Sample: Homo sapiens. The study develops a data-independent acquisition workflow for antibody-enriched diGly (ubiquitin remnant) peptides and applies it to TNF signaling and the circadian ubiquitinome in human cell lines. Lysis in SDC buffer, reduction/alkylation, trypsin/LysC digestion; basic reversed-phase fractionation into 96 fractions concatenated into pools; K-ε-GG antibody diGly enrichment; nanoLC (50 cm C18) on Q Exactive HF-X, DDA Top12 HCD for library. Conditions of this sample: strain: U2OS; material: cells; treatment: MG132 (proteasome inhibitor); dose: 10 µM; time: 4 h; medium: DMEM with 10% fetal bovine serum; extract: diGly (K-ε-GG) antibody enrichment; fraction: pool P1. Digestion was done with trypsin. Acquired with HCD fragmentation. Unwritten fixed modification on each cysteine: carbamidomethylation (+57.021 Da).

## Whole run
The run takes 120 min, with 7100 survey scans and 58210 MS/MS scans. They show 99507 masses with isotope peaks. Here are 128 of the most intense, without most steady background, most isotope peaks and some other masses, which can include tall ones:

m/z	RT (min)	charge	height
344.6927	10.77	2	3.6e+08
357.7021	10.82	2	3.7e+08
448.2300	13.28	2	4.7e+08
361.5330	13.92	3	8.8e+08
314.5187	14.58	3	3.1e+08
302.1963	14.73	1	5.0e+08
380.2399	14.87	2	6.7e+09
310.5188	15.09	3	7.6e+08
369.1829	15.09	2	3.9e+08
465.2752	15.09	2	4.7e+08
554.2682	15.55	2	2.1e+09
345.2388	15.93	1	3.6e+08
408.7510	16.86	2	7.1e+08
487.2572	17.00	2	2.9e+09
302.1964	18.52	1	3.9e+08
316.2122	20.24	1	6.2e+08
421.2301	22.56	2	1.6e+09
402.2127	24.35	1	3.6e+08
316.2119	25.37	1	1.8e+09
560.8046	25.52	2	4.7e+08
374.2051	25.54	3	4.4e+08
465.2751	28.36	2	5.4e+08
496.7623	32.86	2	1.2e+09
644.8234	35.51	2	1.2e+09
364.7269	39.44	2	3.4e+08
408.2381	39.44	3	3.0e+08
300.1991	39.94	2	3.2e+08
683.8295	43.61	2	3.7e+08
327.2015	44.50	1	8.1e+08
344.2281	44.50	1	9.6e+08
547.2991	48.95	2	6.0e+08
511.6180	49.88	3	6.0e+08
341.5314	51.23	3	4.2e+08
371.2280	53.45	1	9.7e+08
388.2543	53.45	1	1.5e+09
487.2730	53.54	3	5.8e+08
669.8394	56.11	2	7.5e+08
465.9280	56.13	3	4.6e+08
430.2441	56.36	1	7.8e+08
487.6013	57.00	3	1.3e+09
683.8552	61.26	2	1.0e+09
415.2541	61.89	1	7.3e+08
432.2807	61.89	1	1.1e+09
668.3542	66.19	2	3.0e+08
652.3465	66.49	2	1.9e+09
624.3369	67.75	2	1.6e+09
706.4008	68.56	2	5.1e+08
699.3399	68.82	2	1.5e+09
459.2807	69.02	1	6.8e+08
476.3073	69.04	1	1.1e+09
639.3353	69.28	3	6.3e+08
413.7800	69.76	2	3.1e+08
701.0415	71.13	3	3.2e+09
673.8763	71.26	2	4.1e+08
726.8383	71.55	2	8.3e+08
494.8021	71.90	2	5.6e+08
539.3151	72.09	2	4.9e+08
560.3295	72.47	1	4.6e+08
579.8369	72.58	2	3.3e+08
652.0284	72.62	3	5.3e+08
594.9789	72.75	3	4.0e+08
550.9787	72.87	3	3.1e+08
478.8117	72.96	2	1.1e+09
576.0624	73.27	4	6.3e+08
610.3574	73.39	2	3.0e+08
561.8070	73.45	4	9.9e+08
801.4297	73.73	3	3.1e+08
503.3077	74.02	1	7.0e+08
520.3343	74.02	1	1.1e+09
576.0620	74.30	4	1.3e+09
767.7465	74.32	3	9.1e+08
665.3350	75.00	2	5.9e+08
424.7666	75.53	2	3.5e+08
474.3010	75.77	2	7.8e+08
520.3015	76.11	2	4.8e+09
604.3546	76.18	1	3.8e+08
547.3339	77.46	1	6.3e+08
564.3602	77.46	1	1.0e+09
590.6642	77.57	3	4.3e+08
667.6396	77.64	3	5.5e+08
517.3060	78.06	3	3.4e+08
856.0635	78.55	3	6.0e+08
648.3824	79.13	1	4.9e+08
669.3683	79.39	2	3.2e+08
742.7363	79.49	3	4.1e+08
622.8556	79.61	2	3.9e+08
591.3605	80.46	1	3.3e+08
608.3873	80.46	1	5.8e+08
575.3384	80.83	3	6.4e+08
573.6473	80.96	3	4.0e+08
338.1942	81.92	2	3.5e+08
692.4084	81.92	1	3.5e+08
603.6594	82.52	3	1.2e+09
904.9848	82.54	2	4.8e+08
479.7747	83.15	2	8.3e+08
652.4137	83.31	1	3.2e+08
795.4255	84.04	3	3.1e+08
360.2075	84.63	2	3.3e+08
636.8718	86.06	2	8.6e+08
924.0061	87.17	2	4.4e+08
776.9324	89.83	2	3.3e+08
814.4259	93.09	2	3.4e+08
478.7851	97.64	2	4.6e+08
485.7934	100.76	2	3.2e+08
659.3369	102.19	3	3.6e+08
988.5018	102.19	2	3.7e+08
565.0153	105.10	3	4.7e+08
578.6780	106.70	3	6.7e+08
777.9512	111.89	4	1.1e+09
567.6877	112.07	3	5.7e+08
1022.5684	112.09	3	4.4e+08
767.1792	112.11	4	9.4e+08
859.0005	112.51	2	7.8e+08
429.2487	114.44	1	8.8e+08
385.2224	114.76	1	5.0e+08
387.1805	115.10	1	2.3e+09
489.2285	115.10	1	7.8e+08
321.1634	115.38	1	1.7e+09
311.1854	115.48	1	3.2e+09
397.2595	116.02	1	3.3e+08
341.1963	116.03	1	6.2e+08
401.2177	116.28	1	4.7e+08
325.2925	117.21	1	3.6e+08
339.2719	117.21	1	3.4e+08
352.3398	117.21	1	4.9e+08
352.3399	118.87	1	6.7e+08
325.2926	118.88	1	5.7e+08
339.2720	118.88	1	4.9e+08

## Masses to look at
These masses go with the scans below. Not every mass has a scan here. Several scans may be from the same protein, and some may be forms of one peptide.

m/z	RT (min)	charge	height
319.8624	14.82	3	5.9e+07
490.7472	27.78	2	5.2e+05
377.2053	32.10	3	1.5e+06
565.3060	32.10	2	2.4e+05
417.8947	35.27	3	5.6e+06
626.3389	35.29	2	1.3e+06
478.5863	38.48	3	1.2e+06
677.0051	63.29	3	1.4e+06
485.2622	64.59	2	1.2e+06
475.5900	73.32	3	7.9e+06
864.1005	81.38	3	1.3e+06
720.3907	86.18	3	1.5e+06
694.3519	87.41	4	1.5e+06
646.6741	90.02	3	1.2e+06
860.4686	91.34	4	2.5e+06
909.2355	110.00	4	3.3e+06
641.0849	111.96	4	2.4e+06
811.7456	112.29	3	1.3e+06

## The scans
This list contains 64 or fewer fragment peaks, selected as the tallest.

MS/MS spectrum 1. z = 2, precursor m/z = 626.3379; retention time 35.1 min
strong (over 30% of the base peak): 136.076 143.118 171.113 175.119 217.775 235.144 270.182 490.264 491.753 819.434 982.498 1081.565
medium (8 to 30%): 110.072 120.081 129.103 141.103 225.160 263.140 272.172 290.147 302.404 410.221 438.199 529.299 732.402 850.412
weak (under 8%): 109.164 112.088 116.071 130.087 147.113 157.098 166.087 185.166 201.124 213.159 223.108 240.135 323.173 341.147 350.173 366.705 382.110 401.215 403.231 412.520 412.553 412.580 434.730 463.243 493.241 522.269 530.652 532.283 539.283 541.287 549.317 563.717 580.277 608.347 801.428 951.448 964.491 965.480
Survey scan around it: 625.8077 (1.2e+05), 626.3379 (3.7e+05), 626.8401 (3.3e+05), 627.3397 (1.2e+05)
Putative peptide: GIVYSK(gg)SLDR
Confidence: firm, 99%
From: Sortilin (SORT1, Q99523)
Identified fragments: 143.118 a2, 171.113 b2, 982.498 y7, 819.434 y6, 175.119 y1, 136.076 imm Y, 270.182 b3, 235.144 int. VY-CO, 490.264 y4, 491.753 y7++, 1081.565 y8, 732.402 y5, 290.147 y2, 410.221 y6++, 263.140 int. VY, 366.705 y5++, 403.231 y3, 541.287 y8++, 801.428 y6-H2O, 201.124 int. SL, 532.283 y8-H2O++, 401.215 y6-H2O++, 965.480 y7-NH3, 539.283 b9++, 185.166 int. IV-CO, 964.491 y7-H2O, 213.159 int. IV, 580.277 int. YSK(gg)S, 350.173 int. VYS, 112.088 imm R-NH3, 493.241 int. YSK(gg)

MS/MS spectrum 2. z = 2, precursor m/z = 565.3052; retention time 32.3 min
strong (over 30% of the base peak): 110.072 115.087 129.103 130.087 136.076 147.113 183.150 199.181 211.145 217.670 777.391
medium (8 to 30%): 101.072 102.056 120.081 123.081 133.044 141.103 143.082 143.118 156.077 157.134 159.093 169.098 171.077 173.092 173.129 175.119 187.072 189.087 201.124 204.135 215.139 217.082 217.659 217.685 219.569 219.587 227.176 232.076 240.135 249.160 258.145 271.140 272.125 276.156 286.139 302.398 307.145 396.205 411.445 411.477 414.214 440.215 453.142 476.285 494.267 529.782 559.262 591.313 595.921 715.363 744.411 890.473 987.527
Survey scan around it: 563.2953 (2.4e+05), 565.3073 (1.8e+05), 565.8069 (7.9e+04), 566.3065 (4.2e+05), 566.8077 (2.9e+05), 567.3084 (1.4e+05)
Putative peptide: AAPLWDSK(gg)K
Confidence: firm, 99%
From: 5'-AMP-activated protein kinase subunit gamma-1 (PRKAG1, P54619) (or a close relative)
Identified fragments: 129.103 y1-H2O, 777.391 y5, 147.113 y1, 130.087 y1-NH3, 115.087 a2, 494.267 y7++, 143.082 b2, 476.285 y3, 890.473 y6, 591.313 y4, 240.135 b3, 159.093 imm W, 987.527 y7, 529.782 y8++

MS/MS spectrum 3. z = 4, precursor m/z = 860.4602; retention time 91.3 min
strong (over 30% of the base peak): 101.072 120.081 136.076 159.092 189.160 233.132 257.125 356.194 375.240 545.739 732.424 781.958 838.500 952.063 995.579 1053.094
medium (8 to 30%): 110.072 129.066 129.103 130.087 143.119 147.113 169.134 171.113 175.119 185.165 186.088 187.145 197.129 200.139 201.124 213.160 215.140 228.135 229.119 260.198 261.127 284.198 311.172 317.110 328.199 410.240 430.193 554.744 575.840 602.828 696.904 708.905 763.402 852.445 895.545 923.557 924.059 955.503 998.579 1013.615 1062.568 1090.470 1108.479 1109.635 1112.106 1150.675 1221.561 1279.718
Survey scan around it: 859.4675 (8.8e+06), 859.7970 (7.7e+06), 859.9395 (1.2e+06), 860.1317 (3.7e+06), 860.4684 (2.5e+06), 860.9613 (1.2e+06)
Putative peptide: M(ox)LEGPHYYTILDSGGIIVAIEHSSRPINVIK
Confidence: firm, 99%
From: Sortilin (SORT1, Q99523)
Identified fragments: 838.500 y15++, 781.958 y14++, 732.424 y13++, 1053.094 y20++, 545.739 b9-H2O++, 952.063 y18++, 995.579 y19++, 136.076 imm Y, 233.132 a2, 1108.479 b9, 129.103 y1-H2O, 110.072 imm H, 261.127 b2, 924.059 y17++ isotope, 147.113 y1, 554.744 b9++, 1221.561 b10, 130.087 y1-NH3, 187.145 int. TI-CO, 215.140 int. TI, 1090.470 b9-H2O, 284.198 int. GII, 1150.675 y10, 1279.718 y11, 317.110 int. DSGG, 185.165 int. IV-CO, 923.557 y17++, 143.119 int. GI-CO, 201.124 int. LD-CO, 228.135 int. IN, 171.113 int. GI, 229.119 int. LD, 197.129 b2-CH4SO, 696.904 y12++, 1109.635 y21++, 200.139 int. IN-CO, 260.198 y2, 575.840 y10++, 213.160 int. IV, 1013.615 y9

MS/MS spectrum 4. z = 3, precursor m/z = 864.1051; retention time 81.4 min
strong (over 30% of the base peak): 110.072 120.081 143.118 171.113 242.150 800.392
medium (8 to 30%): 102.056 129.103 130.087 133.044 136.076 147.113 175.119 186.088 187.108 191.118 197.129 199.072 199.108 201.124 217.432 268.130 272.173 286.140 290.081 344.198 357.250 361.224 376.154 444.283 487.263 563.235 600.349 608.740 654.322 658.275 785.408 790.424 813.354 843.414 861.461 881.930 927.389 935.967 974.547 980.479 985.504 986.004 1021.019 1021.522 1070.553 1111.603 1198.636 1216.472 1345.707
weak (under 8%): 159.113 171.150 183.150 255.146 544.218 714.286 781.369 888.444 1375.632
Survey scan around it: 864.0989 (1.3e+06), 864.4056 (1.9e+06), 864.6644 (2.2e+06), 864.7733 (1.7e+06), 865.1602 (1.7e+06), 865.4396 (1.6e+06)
Putative peptide: K(gg)GIAFPTSISVNNCVCHFSPLK
Confidence: good, 90%
From: Proliferation-associated protein 2G4 (PA2G4, Q9UQ80)
Identified fragments: 242.150 int. GIA, 120.081 imm F, 110.072 imm H, 980.479 y17++, 357.250 y3, 147.113 y1, 129.103 y1-H2O, 268.130 int. PTS-H2O, 133.044 imm C(cam), 272.173 a2, 286.140 int. PTS, 444.283 y4, 130.087 y1-NH3, 781.369 y13++, 1375.632 y11, 888.444 y7
Further peaks fit a co-eluting peptide: ANEFHDVNCEVVAVSVDSHFSHLAWINTPR/4 at m/z 863.41, with 175.119 y1, 186.088 b2, 487.263 y4, 600.349 y5, 714.286 b6, 813.354 b7, 1216.472 b10

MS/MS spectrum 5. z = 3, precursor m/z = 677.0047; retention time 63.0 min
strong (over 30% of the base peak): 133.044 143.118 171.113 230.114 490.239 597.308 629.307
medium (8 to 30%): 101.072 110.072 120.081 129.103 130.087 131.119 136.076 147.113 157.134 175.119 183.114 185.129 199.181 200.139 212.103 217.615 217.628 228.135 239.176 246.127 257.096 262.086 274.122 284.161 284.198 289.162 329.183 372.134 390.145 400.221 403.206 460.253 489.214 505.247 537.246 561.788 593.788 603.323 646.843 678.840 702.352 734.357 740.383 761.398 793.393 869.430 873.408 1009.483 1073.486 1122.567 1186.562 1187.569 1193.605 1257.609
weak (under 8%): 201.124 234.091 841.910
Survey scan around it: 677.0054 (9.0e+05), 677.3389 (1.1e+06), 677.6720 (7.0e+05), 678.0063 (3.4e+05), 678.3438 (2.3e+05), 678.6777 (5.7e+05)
Putative peptide: VALCTQVALGM(ox)EHLSNNR
Confidence: firm, 99%
From: Inactive tyrosine-protein kinase 7 (PTK7, Q13308)
Identified fragments: 171.113 b2, 143.118 a2, 490.239 y4, 629.307 y11++, 230.114 int. TQ, 597.308 y11-CH4SO++, 133.044 imm C(cam), 603.323 y5, 274.122 int. LC, 740.383 y6, 678.840 y12++, 537.246 y9++, 593.788 y10++, 284.198 b3, 1073.486 y9, 1009.483 y9-CH4SO, 157.134 int. AL-CO, 175.119 y1, 110.072 imm H, 734.357 y13-NH3++, 390.145 int. CTQ, 1193.605 y11-CH4SO, 793.393 y14++, 869.430 y7, 329.183 int. TQV, 228.135 int. QV, 1122.567 y10-CH4SO, 505.247 y9-CH4SO++, 1257.609 y11, 646.843 y12-CH4SO++, 372.134 int. CTQ-H2O, 561.788 y10-CH4SO++, 761.398 y14-CH4SO++, 101.072 imm Q, 262.086 int. CT, 185.129 int. AL, 489.214 int. CTQV, 403.206 y3, 212.103 int. TQ-H2O, 183.114 int. LS-H2O, 200.139 int. QV-CO, 246.127 int. LC-CO, 873.408 y15++, 400.221 int. TQVA, 1187.569 y10 isotope, 289.162 y2, 1186.562 y10, 234.091 int. CT-CO, 201.124 int. LS

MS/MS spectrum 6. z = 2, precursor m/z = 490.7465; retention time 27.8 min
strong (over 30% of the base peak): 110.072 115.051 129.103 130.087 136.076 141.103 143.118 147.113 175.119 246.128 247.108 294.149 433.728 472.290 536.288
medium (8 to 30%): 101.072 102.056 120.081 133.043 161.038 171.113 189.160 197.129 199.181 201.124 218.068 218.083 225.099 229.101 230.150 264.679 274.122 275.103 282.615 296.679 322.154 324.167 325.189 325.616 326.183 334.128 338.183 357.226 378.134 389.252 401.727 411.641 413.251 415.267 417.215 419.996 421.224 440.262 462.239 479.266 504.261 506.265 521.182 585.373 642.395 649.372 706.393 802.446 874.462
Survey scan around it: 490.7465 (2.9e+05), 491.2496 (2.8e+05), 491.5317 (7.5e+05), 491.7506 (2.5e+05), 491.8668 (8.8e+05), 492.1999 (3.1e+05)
Putative peptide: (pyro)-QYGLK(gg)M(ox)K
Confidence: firm, 99%
From: Proliferation-associated protein 2G4 (PA2G4, Q9UQ80)
Identified fragments: 129.103 y1-H2O, 247.108 a2, 136.076 imm Y, 294.149 y2, 147.113 y1, 536.288 y3, 472.290 y3-CH4SO, 130.087 y1-NH3, 325.189 y4++, 275.103 b2, 230.150 y2-CH4SO, 642.395 y5-CH4SO, 101.072 imm Q, 649.372 y4, 706.393 y5, 413.251 int. GLK(gg), 585.373 y4-CH4SO

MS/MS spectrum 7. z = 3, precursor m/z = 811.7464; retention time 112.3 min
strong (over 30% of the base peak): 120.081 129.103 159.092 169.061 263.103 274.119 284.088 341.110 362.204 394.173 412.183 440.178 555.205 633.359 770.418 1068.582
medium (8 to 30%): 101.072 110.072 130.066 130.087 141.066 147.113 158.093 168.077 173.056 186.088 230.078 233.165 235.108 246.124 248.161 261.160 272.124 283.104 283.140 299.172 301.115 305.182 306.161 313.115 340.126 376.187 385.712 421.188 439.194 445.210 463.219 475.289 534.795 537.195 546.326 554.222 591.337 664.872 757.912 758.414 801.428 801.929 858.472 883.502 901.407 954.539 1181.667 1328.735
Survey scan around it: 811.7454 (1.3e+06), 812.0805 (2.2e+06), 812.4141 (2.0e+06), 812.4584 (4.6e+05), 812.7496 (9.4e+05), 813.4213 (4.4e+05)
Putative peptide: QGDGVDFLSWFLNALHSALGGTK
Confidence: firm, 99%
From: Ubiquitin carboxyl-terminal hydrolase 39 (USP39, Q53GS9)
Identified fragments: 341.110 b4-NH3, 120.081 imm F, 159.092 imm W, 770.418 y8, 633.359 y7, 362.204 y4, 440.178 b5-NH3, 555.205 b6-NH3, 1068.582 y11, 129.103 y1-H2O, 263.103 int. DF, 284.088 b3-NH3, 274.119 int. SW, 169.061 b2-NH3, 883.502 y9, 235.108 int. DF-CO, 1181.667 y12, 186.088 b2, 110.072 imm H, 554.222 b6-H2O, 101.072 a1, 147.113 y1, 801.929 y15++ isotope, 954.539 y10, 801.428 y15++, 1328.735 y13, 475.289 y5, 664.872 y13++, 546.326 y6, 421.188 int. SWF, 385.712 y8++, 233.165 int. FL-CO, 173.056 int. GD, 283.104 b3-H2O, 246.124 int. SW-CO, 272.124 int. DGV, 130.087 y1-NH3, 261.160 int. FL, 591.337 y12++, 168.077 b2-H2O, 376.187 int. DFL, 248.161 y2, 158.093 a2, 534.795 y11++, 340.126 b4-H2O, 305.182 y3, 230.078 int. GDG, 758.414 y14++ isotope, 301.115 b3, 757.912 y14++, 439.194 b5-H2O, 299.172 int. LNA, 901.407 b9-H2O, 463.219 int. DFLS

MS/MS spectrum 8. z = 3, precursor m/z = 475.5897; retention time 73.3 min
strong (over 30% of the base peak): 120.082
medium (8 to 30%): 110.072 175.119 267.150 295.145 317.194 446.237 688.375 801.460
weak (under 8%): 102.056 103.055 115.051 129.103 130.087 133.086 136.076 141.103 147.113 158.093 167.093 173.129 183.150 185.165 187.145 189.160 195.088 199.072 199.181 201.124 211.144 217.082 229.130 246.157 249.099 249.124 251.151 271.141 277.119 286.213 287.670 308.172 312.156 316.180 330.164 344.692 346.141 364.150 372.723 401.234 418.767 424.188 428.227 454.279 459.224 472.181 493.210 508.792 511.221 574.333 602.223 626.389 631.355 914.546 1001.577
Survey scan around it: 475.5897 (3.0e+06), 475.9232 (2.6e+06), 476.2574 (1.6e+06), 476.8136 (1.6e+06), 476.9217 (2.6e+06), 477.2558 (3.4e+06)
Putative peptide: FFESIIK(gg)EAAR
Confidence: firm, 99%
From: Cancer/testis antigen family 45 member A1 (CT45A1, Q5HYN5) (or a close relative)
Identified fragments: 120.082 imm F, 267.150 a2, 446.237 y4, 688.375 y5, 317.194 y3, 175.119 y1, 801.460 y6, 295.145 b2, 173.129 int. SI-CO, 277.119 int. FE, 249.124 int. FE-CO, 401.234 y6++, 246.157 y2, 312.156 int. ESI-H2O, 199.072 int. ES-H2O, 346.141 int. FES-H2O, 344.692 y5++, 493.210 b4-H2O, 201.124 int. SI, 364.150 int. FES, 217.082 int. ES, 158.093 y1-NH3, 428.227 y4-H2O, 1001.577 y8, 102.056 imm E, 914.546 y7, 424.188 b3, 511.221 b4, 330.164 int. ESI, 229.130 y2-NH3

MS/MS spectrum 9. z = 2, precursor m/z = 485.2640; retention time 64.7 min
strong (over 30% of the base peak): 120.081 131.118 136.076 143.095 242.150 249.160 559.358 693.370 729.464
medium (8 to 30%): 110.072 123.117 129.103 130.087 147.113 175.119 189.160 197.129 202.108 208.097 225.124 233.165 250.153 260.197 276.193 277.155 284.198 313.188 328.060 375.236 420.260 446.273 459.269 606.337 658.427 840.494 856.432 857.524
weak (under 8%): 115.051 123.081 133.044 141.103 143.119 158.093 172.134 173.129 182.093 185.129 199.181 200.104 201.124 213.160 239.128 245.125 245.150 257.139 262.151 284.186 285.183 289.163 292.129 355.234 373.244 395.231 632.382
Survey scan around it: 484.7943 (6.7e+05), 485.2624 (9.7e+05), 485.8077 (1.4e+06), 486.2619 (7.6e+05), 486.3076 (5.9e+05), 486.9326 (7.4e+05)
Putative peptide: IYSFGLGGR
Confidence: good, 90%
From: Sortilin (SORT1, Q99523)
Identified fragments: 136.076 imm Y, 693.370 y7, 249.160 a2, 120.081 imm F, 175.119 y1, 459.269 y5, 856.432 y8, 606.337 y6, 277.155 b2, 158.093 y1-NH3, 292.129 int. SFG, 289.163 y3
Further peaks fit a co-eluting peptide: IQAVLALSR/2 at m/z 485.81, with 242.150 b2, 262.151 y2, 313.188 b3, 375.236 y3, 446.273 y4, 559.358 y5, 658.427 y6, 729.464 y7, 857.524 y8

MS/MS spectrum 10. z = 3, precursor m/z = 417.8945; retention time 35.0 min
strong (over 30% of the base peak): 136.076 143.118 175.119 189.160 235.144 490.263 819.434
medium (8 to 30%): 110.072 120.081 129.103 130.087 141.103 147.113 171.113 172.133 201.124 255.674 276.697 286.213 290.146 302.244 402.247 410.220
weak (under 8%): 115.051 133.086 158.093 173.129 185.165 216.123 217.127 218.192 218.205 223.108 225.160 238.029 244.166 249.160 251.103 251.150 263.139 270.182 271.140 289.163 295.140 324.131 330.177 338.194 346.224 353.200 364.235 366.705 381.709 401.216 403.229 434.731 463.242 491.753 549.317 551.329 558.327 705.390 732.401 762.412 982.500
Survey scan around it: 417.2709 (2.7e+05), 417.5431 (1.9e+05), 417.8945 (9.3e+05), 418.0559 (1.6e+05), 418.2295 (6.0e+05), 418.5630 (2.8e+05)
The same neutral mass as scan 1, at another charge and at about the same time. Recurring here: that scan's y3, y4, y5, y5++, y6, y6++, y7 and y7++.
Putative peptide: GIVYSK(gg)SLDR
Confidence: firm, 99%
From: Sortilin (SORT1, Q99523)
Identified fragments: 143.118 a2, 136.076 imm Y, 490.263 y4, 235.144 int. VY-CO, 819.434 y6, 175.119 y1, 171.113 b2, 201.124 int. SL, 290.146 y2, 410.220 y6++, 223.108 int. YS-CO, 263.139 int. VY, 732.401 y5, 491.753 y7++, 403.229 y3, 381.709 b6++, 270.182 b3, 401.216 y6-H2O++, 762.412 b6, 251.103 int. YS, 982.500 y7, 330.177 int. SK(gg), 366.705 y5++, 173.129 int. SL-CO, 158.093 y1-NH3

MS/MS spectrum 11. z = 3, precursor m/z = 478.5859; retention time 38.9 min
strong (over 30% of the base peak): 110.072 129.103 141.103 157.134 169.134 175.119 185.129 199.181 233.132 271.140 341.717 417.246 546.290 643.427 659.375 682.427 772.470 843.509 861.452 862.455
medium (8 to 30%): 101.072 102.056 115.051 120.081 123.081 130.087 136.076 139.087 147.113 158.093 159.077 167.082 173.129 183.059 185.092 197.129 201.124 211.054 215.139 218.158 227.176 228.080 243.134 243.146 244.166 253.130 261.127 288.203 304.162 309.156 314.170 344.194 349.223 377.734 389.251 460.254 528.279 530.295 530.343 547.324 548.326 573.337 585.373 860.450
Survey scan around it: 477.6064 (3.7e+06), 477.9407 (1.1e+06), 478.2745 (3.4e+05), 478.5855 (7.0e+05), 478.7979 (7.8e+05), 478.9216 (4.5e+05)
Putative peptide: M(ox)ISGQK(gg)LEIER
Confidence: good, 95%
From: Kinesin-like protein KIF23 (KIF23, Q02241)
Identified fragments: 175.119 y1, 233.132 a2, 546.290 y4, 659.375 y5, 417.246 y3, 304.162 y2, 528.279 y4-H2O, 101.072 imm Q, 102.056 imm E, 197.129 b2-CH4SO, 261.127 b2, 158.093 y1-NH3

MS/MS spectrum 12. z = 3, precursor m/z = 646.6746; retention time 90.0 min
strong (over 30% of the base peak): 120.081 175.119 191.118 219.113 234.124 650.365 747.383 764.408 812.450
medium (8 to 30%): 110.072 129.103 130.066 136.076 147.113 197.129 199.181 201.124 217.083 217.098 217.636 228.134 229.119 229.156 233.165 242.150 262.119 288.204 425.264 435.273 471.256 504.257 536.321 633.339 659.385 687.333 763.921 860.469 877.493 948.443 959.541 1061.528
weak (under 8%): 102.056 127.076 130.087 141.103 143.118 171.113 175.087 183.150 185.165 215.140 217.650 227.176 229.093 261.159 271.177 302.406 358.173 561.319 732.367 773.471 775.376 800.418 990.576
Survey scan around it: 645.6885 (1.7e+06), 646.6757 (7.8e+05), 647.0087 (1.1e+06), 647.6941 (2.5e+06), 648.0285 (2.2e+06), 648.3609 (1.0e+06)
Putative peptide: NFK(gg)DITDLINNTFIR
Confidence: firm, 99%
From: Sortilin (SORT1, Q99523)
Identified fragments: 764.408 y6, 120.081 imm F, 747.383 y6-NH3, 175.119 y1, 234.124 a2, 650.365 y5, 860.469 y7-NH3, 877.493 y7, 201.124 int. DI-CO, 435.273 y3, 288.204 y2, 536.321 y4, 229.119 int. DI, 948.443 b7, 504.257 b3, 199.181 int. LI-CO, 233.165 int. FI-CO, 471.256 int. K(gg)DI, 1061.528 b8, 262.119 b2, 633.339 y5-NH3, 217.083 int. TD, 228.134 int. IN, 197.129 int. IT-H2O, 229.093 int. NN, 990.576 y8, 271.177 y2-NH3, 358.173 b5-NH3++, 261.159 int. FI, 215.140 int. IT, 732.367 b5, 227.176 int. LI

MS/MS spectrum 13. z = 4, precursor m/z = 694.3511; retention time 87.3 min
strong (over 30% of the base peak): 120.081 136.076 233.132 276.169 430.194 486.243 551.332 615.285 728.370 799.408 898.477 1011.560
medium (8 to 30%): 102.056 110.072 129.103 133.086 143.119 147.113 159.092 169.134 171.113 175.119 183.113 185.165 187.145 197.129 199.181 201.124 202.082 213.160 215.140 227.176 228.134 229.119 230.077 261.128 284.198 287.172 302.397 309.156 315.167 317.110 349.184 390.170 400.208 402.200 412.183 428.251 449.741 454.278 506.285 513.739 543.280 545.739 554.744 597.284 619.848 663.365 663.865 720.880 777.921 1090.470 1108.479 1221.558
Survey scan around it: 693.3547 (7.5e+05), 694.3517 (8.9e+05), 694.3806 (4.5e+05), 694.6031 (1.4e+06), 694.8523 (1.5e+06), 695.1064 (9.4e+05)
Against scan 3, the neutral mass is about 664.44 Da lighter. Recurring here: scan 3's b2, b9, b9++ and b10. Moved by the same mass, divided by the ion's charge: scan 3's y9 to 349.184 (y3 here), y10 to 486.243 (y4 here), y11 to 615.285 (y5 here), y13++ to 400.208 (y7++ here), y14++ to 449.741 (y8++ here).
Putative peptide: M(ox)LEGPHYYTILDSGGIIVAIEHSSR
Confidence: firm, 99%
From: Sortilin (SORT1, Q99523)
Identified fragments: 799.408 y7, 898.477 y8, 136.076 imm Y, 233.132 a2, 1011.560 y9, 486.243 y4, 615.285 y5, 728.370 y6, 110.072 imm H, 317.110 int. DSGG, 261.128 b2, 545.739 b9-H2O++, 1090.470 b9-H2O, 315.167 int. SGGI, 720.880 y14++, 215.140 int. TI, 187.145 int. TI-CO, 1108.479 b9, 449.741 y8++, 143.119 int. GI-CO, 229.119 int. LD, 506.285 y9++, 175.119 y1, 349.184 y3, 554.744 b9++, 390.170 b3, 199.181 int. IL-CO, 201.124 int. LD-CO, 228.134 int. GGI, 197.129 b2-CH4SO, 1221.558 b10, 185.165 int. IV-CO, 227.176 int. IL, 202.082 int. SGG, 663.865 y13++ isotope, 663.365 y13++, 400.208 y7++, 171.113 int. GI, 284.198 int. GII, 102.056 imm E, 619.848 y12++, 213.160 int. IV

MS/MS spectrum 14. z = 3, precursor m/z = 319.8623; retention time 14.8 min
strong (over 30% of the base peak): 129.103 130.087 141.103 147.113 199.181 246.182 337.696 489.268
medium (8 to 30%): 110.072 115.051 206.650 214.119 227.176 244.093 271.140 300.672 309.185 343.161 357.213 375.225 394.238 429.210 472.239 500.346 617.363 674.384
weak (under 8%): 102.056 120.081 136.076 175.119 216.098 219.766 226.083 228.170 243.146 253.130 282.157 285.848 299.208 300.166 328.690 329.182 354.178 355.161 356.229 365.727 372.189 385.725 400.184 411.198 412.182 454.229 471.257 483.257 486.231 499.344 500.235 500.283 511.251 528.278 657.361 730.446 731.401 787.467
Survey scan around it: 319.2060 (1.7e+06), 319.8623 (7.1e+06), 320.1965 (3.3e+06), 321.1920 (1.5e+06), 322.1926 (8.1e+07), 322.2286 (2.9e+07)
Putative peptide: unknown

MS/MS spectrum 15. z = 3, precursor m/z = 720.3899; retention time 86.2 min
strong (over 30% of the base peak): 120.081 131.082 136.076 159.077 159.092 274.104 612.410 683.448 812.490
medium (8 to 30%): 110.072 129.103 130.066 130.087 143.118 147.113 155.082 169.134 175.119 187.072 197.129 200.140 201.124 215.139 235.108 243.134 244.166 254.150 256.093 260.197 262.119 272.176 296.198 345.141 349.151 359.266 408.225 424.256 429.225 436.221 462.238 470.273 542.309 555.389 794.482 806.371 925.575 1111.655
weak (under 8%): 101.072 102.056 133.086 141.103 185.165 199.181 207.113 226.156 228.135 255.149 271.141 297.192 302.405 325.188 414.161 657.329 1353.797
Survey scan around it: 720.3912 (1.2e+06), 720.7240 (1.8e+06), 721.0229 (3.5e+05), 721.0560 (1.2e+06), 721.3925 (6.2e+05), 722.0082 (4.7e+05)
Putative peptide: SAN(deam)ASFNIK(gg)WIEAGPVVLK
Confidence: good, 90%
From: Inactive tyrosine-protein kinase 7 (PTK7, Q13308)
Identified fragments: 131.082 a2, 159.077 b2, 274.104 b3, 159.092 imm W, 812.490 y8, 120.081 imm F, 683.448 y7, 612.410 y6, 925.575 y9, 1111.655 y10, 129.103 y1-H2O, 147.113 y1, 260.197 y2, 359.266 y3, 187.072 int. AN(deam), 262.119 int. FN, 555.389 y5, 130.087 y1-NH3, 169.134 int. PV-CO, 349.151 int. SFN, 542.309 int. IK(gg)W, 243.134 int. IE, 794.482 y8-H2O, 215.139 int. IE-CO, 200.140 int. NI-CO, 256.093 b3-H2O, 345.141 b4, 429.225 int. K(gg)W, 296.198 int. PVV, 806.371 b8, 254.150 int. GPV, 197.129 int. PV, 470.273 int. NIK(gg), 235.108 int. SF, 462.238 int. SFNI, 155.082 int. GP, 228.135 int. NI, 325.188 int. AGPV, 102.056 imm E, 1353.797 y11, 414.161 b5-H2O, 207.113 int. SF-CO

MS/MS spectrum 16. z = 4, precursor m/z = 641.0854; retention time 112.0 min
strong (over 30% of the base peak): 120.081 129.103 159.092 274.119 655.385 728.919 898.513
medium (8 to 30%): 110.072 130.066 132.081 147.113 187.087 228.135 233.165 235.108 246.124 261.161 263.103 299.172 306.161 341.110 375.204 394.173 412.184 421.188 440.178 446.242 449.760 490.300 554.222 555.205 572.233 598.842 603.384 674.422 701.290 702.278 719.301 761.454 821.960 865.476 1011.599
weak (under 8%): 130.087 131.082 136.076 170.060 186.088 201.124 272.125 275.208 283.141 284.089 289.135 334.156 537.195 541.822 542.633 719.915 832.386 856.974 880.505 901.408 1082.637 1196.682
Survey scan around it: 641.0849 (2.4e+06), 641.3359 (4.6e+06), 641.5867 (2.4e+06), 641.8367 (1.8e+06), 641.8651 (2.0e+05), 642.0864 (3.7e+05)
Against scan 7, the neutral mass is about 128.10 Da heavier. Recurring here: scan 7's b2 and y1. Shifted by that mass: that scan's y4 to 490.300 (y5 here), y5 to 603.384 (y6 here), y6 to 674.422 (y7 here), y7 to 761.454 (y8 here), y8 to 898.513 (y9 here).
Putative peptide: QGDGVDFLSWFLNALHSALGGTKK
Confidence: firm, 99%
From: Ubiquitin carboxyl-terminal hydrolase 39 (USP39, Q53GS9)
Identified fragments: 159.092 imm W, 120.081 imm F, 728.919 y14++, 129.103 y1-H2O, 655.385 y13++, 898.513 y9, 274.119 int. SW, 598.842 y12++, 761.454 y8, 554.222 b6-H2O, 865.476 y16++, 246.124 int. SW-CO, 719.301 b7, 701.290 b7-H2O, 572.233 b6, 821.960 y15++, 555.205 b6-NH3, 233.165 int. FL-CO, 110.072 imm H, 341.110 b4-NH3, 299.172 int. LNA, 490.300 y5, 147.113 y1, 1011.599 y10, 440.178 b5-NH3, 449.760 y9++, 235.108 int. DF-CO, 421.188 int. SWF, 702.278 b7-NH3, 306.161 int. WF-CO, 261.161 int. FL, 228.135 int. LN, 263.103 int. DF, 446.242 int. FLNA, 674.422 y7, 603.384 y6, 375.204 int. FLN, 1196.682 y12, 541.822 y11++, 1082.637 y11, 275.208 y2, 201.124 int. LS, 130.087 y1-NH3, 334.156 int. WF, 719.915 y14-H2O++, 186.088 b2, 272.125 int. DGV, 284.089 b3-NH3, 901.408 b9-H2O, 880.505 y9-H2O, 832.386 b8

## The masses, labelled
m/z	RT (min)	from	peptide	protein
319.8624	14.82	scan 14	unknown	-
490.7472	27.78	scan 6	(pyro)-QYGLK(gg)M(ox)K	PA2G4
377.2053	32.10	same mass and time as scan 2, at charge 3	AAPLWDSK(gg)K	PRKAG1 (or a close relative)
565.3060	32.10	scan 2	AAPLWDSK(gg)K	PRKAG1 (or a close relative)
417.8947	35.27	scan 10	GIVYSK(gg)SLDR	SORT1
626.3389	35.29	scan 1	GIVYSK(gg)SLDR	SORT1
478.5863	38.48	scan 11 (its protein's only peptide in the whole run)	M(ox)ISGQK(gg)LEIER	KIF23 (rests on one peptide)
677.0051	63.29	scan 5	VALCTQVALGM(ox)EHLSNNR	PTK7
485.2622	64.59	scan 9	IYSFGLGGR	SORT1
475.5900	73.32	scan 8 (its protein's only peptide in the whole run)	FFESIIK(gg)EAAR	CT45A1 (or a close relative) (rests on one peptide)
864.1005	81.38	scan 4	K(gg)GIAFPTSISVNNCVCHFSPLK	PA2G4
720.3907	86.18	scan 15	SAN(deam)ASFNIK(gg)WIEAGPVVLK	PTK7
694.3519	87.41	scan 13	M(ox)LEGPHYYTILDSGGIIVAIEHSSR	SORT1
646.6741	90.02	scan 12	NFK(gg)DITDLINNTFIR	SORT1
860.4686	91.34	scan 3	M(ox)LEGPHYYTILDSGGIIVAIEHSSRPINVIK	SORT1
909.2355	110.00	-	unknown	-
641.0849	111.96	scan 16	QGDGVDFLSWFLNALHSALGGTKK	USP39
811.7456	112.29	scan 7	QGDGVDFLSWFLNALHSALGGTK	USP39

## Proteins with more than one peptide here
- Scans 1, 3, 9, 10, 12 and 13: 5 peptides of Sortilin (SORT1, Q99523). These scans cover residues 153-167, 303-311, 383-392 and 518-548 of its 831 residues.
- Scans 4 and 6: 2 peptides of Proliferation-associated protein 2G4 (PA2G4, Q9UQ80). These scans cover residues 72-93 and 254-260 of its 394 residues.
- Scans 5 and 15: 2 peptides of Inactive tyrosine-protein kinase 7 (PTK7, Q13308). These scans cover residues 114-132 and 908-925 of its 1070 residues.
- Scans 7 and 16: 2 peptides of Ubiquitin carboxyl-terminal hydrolase 39 (USP39, Q53GS9). These scans cover residues 316-339 of its 565 residues.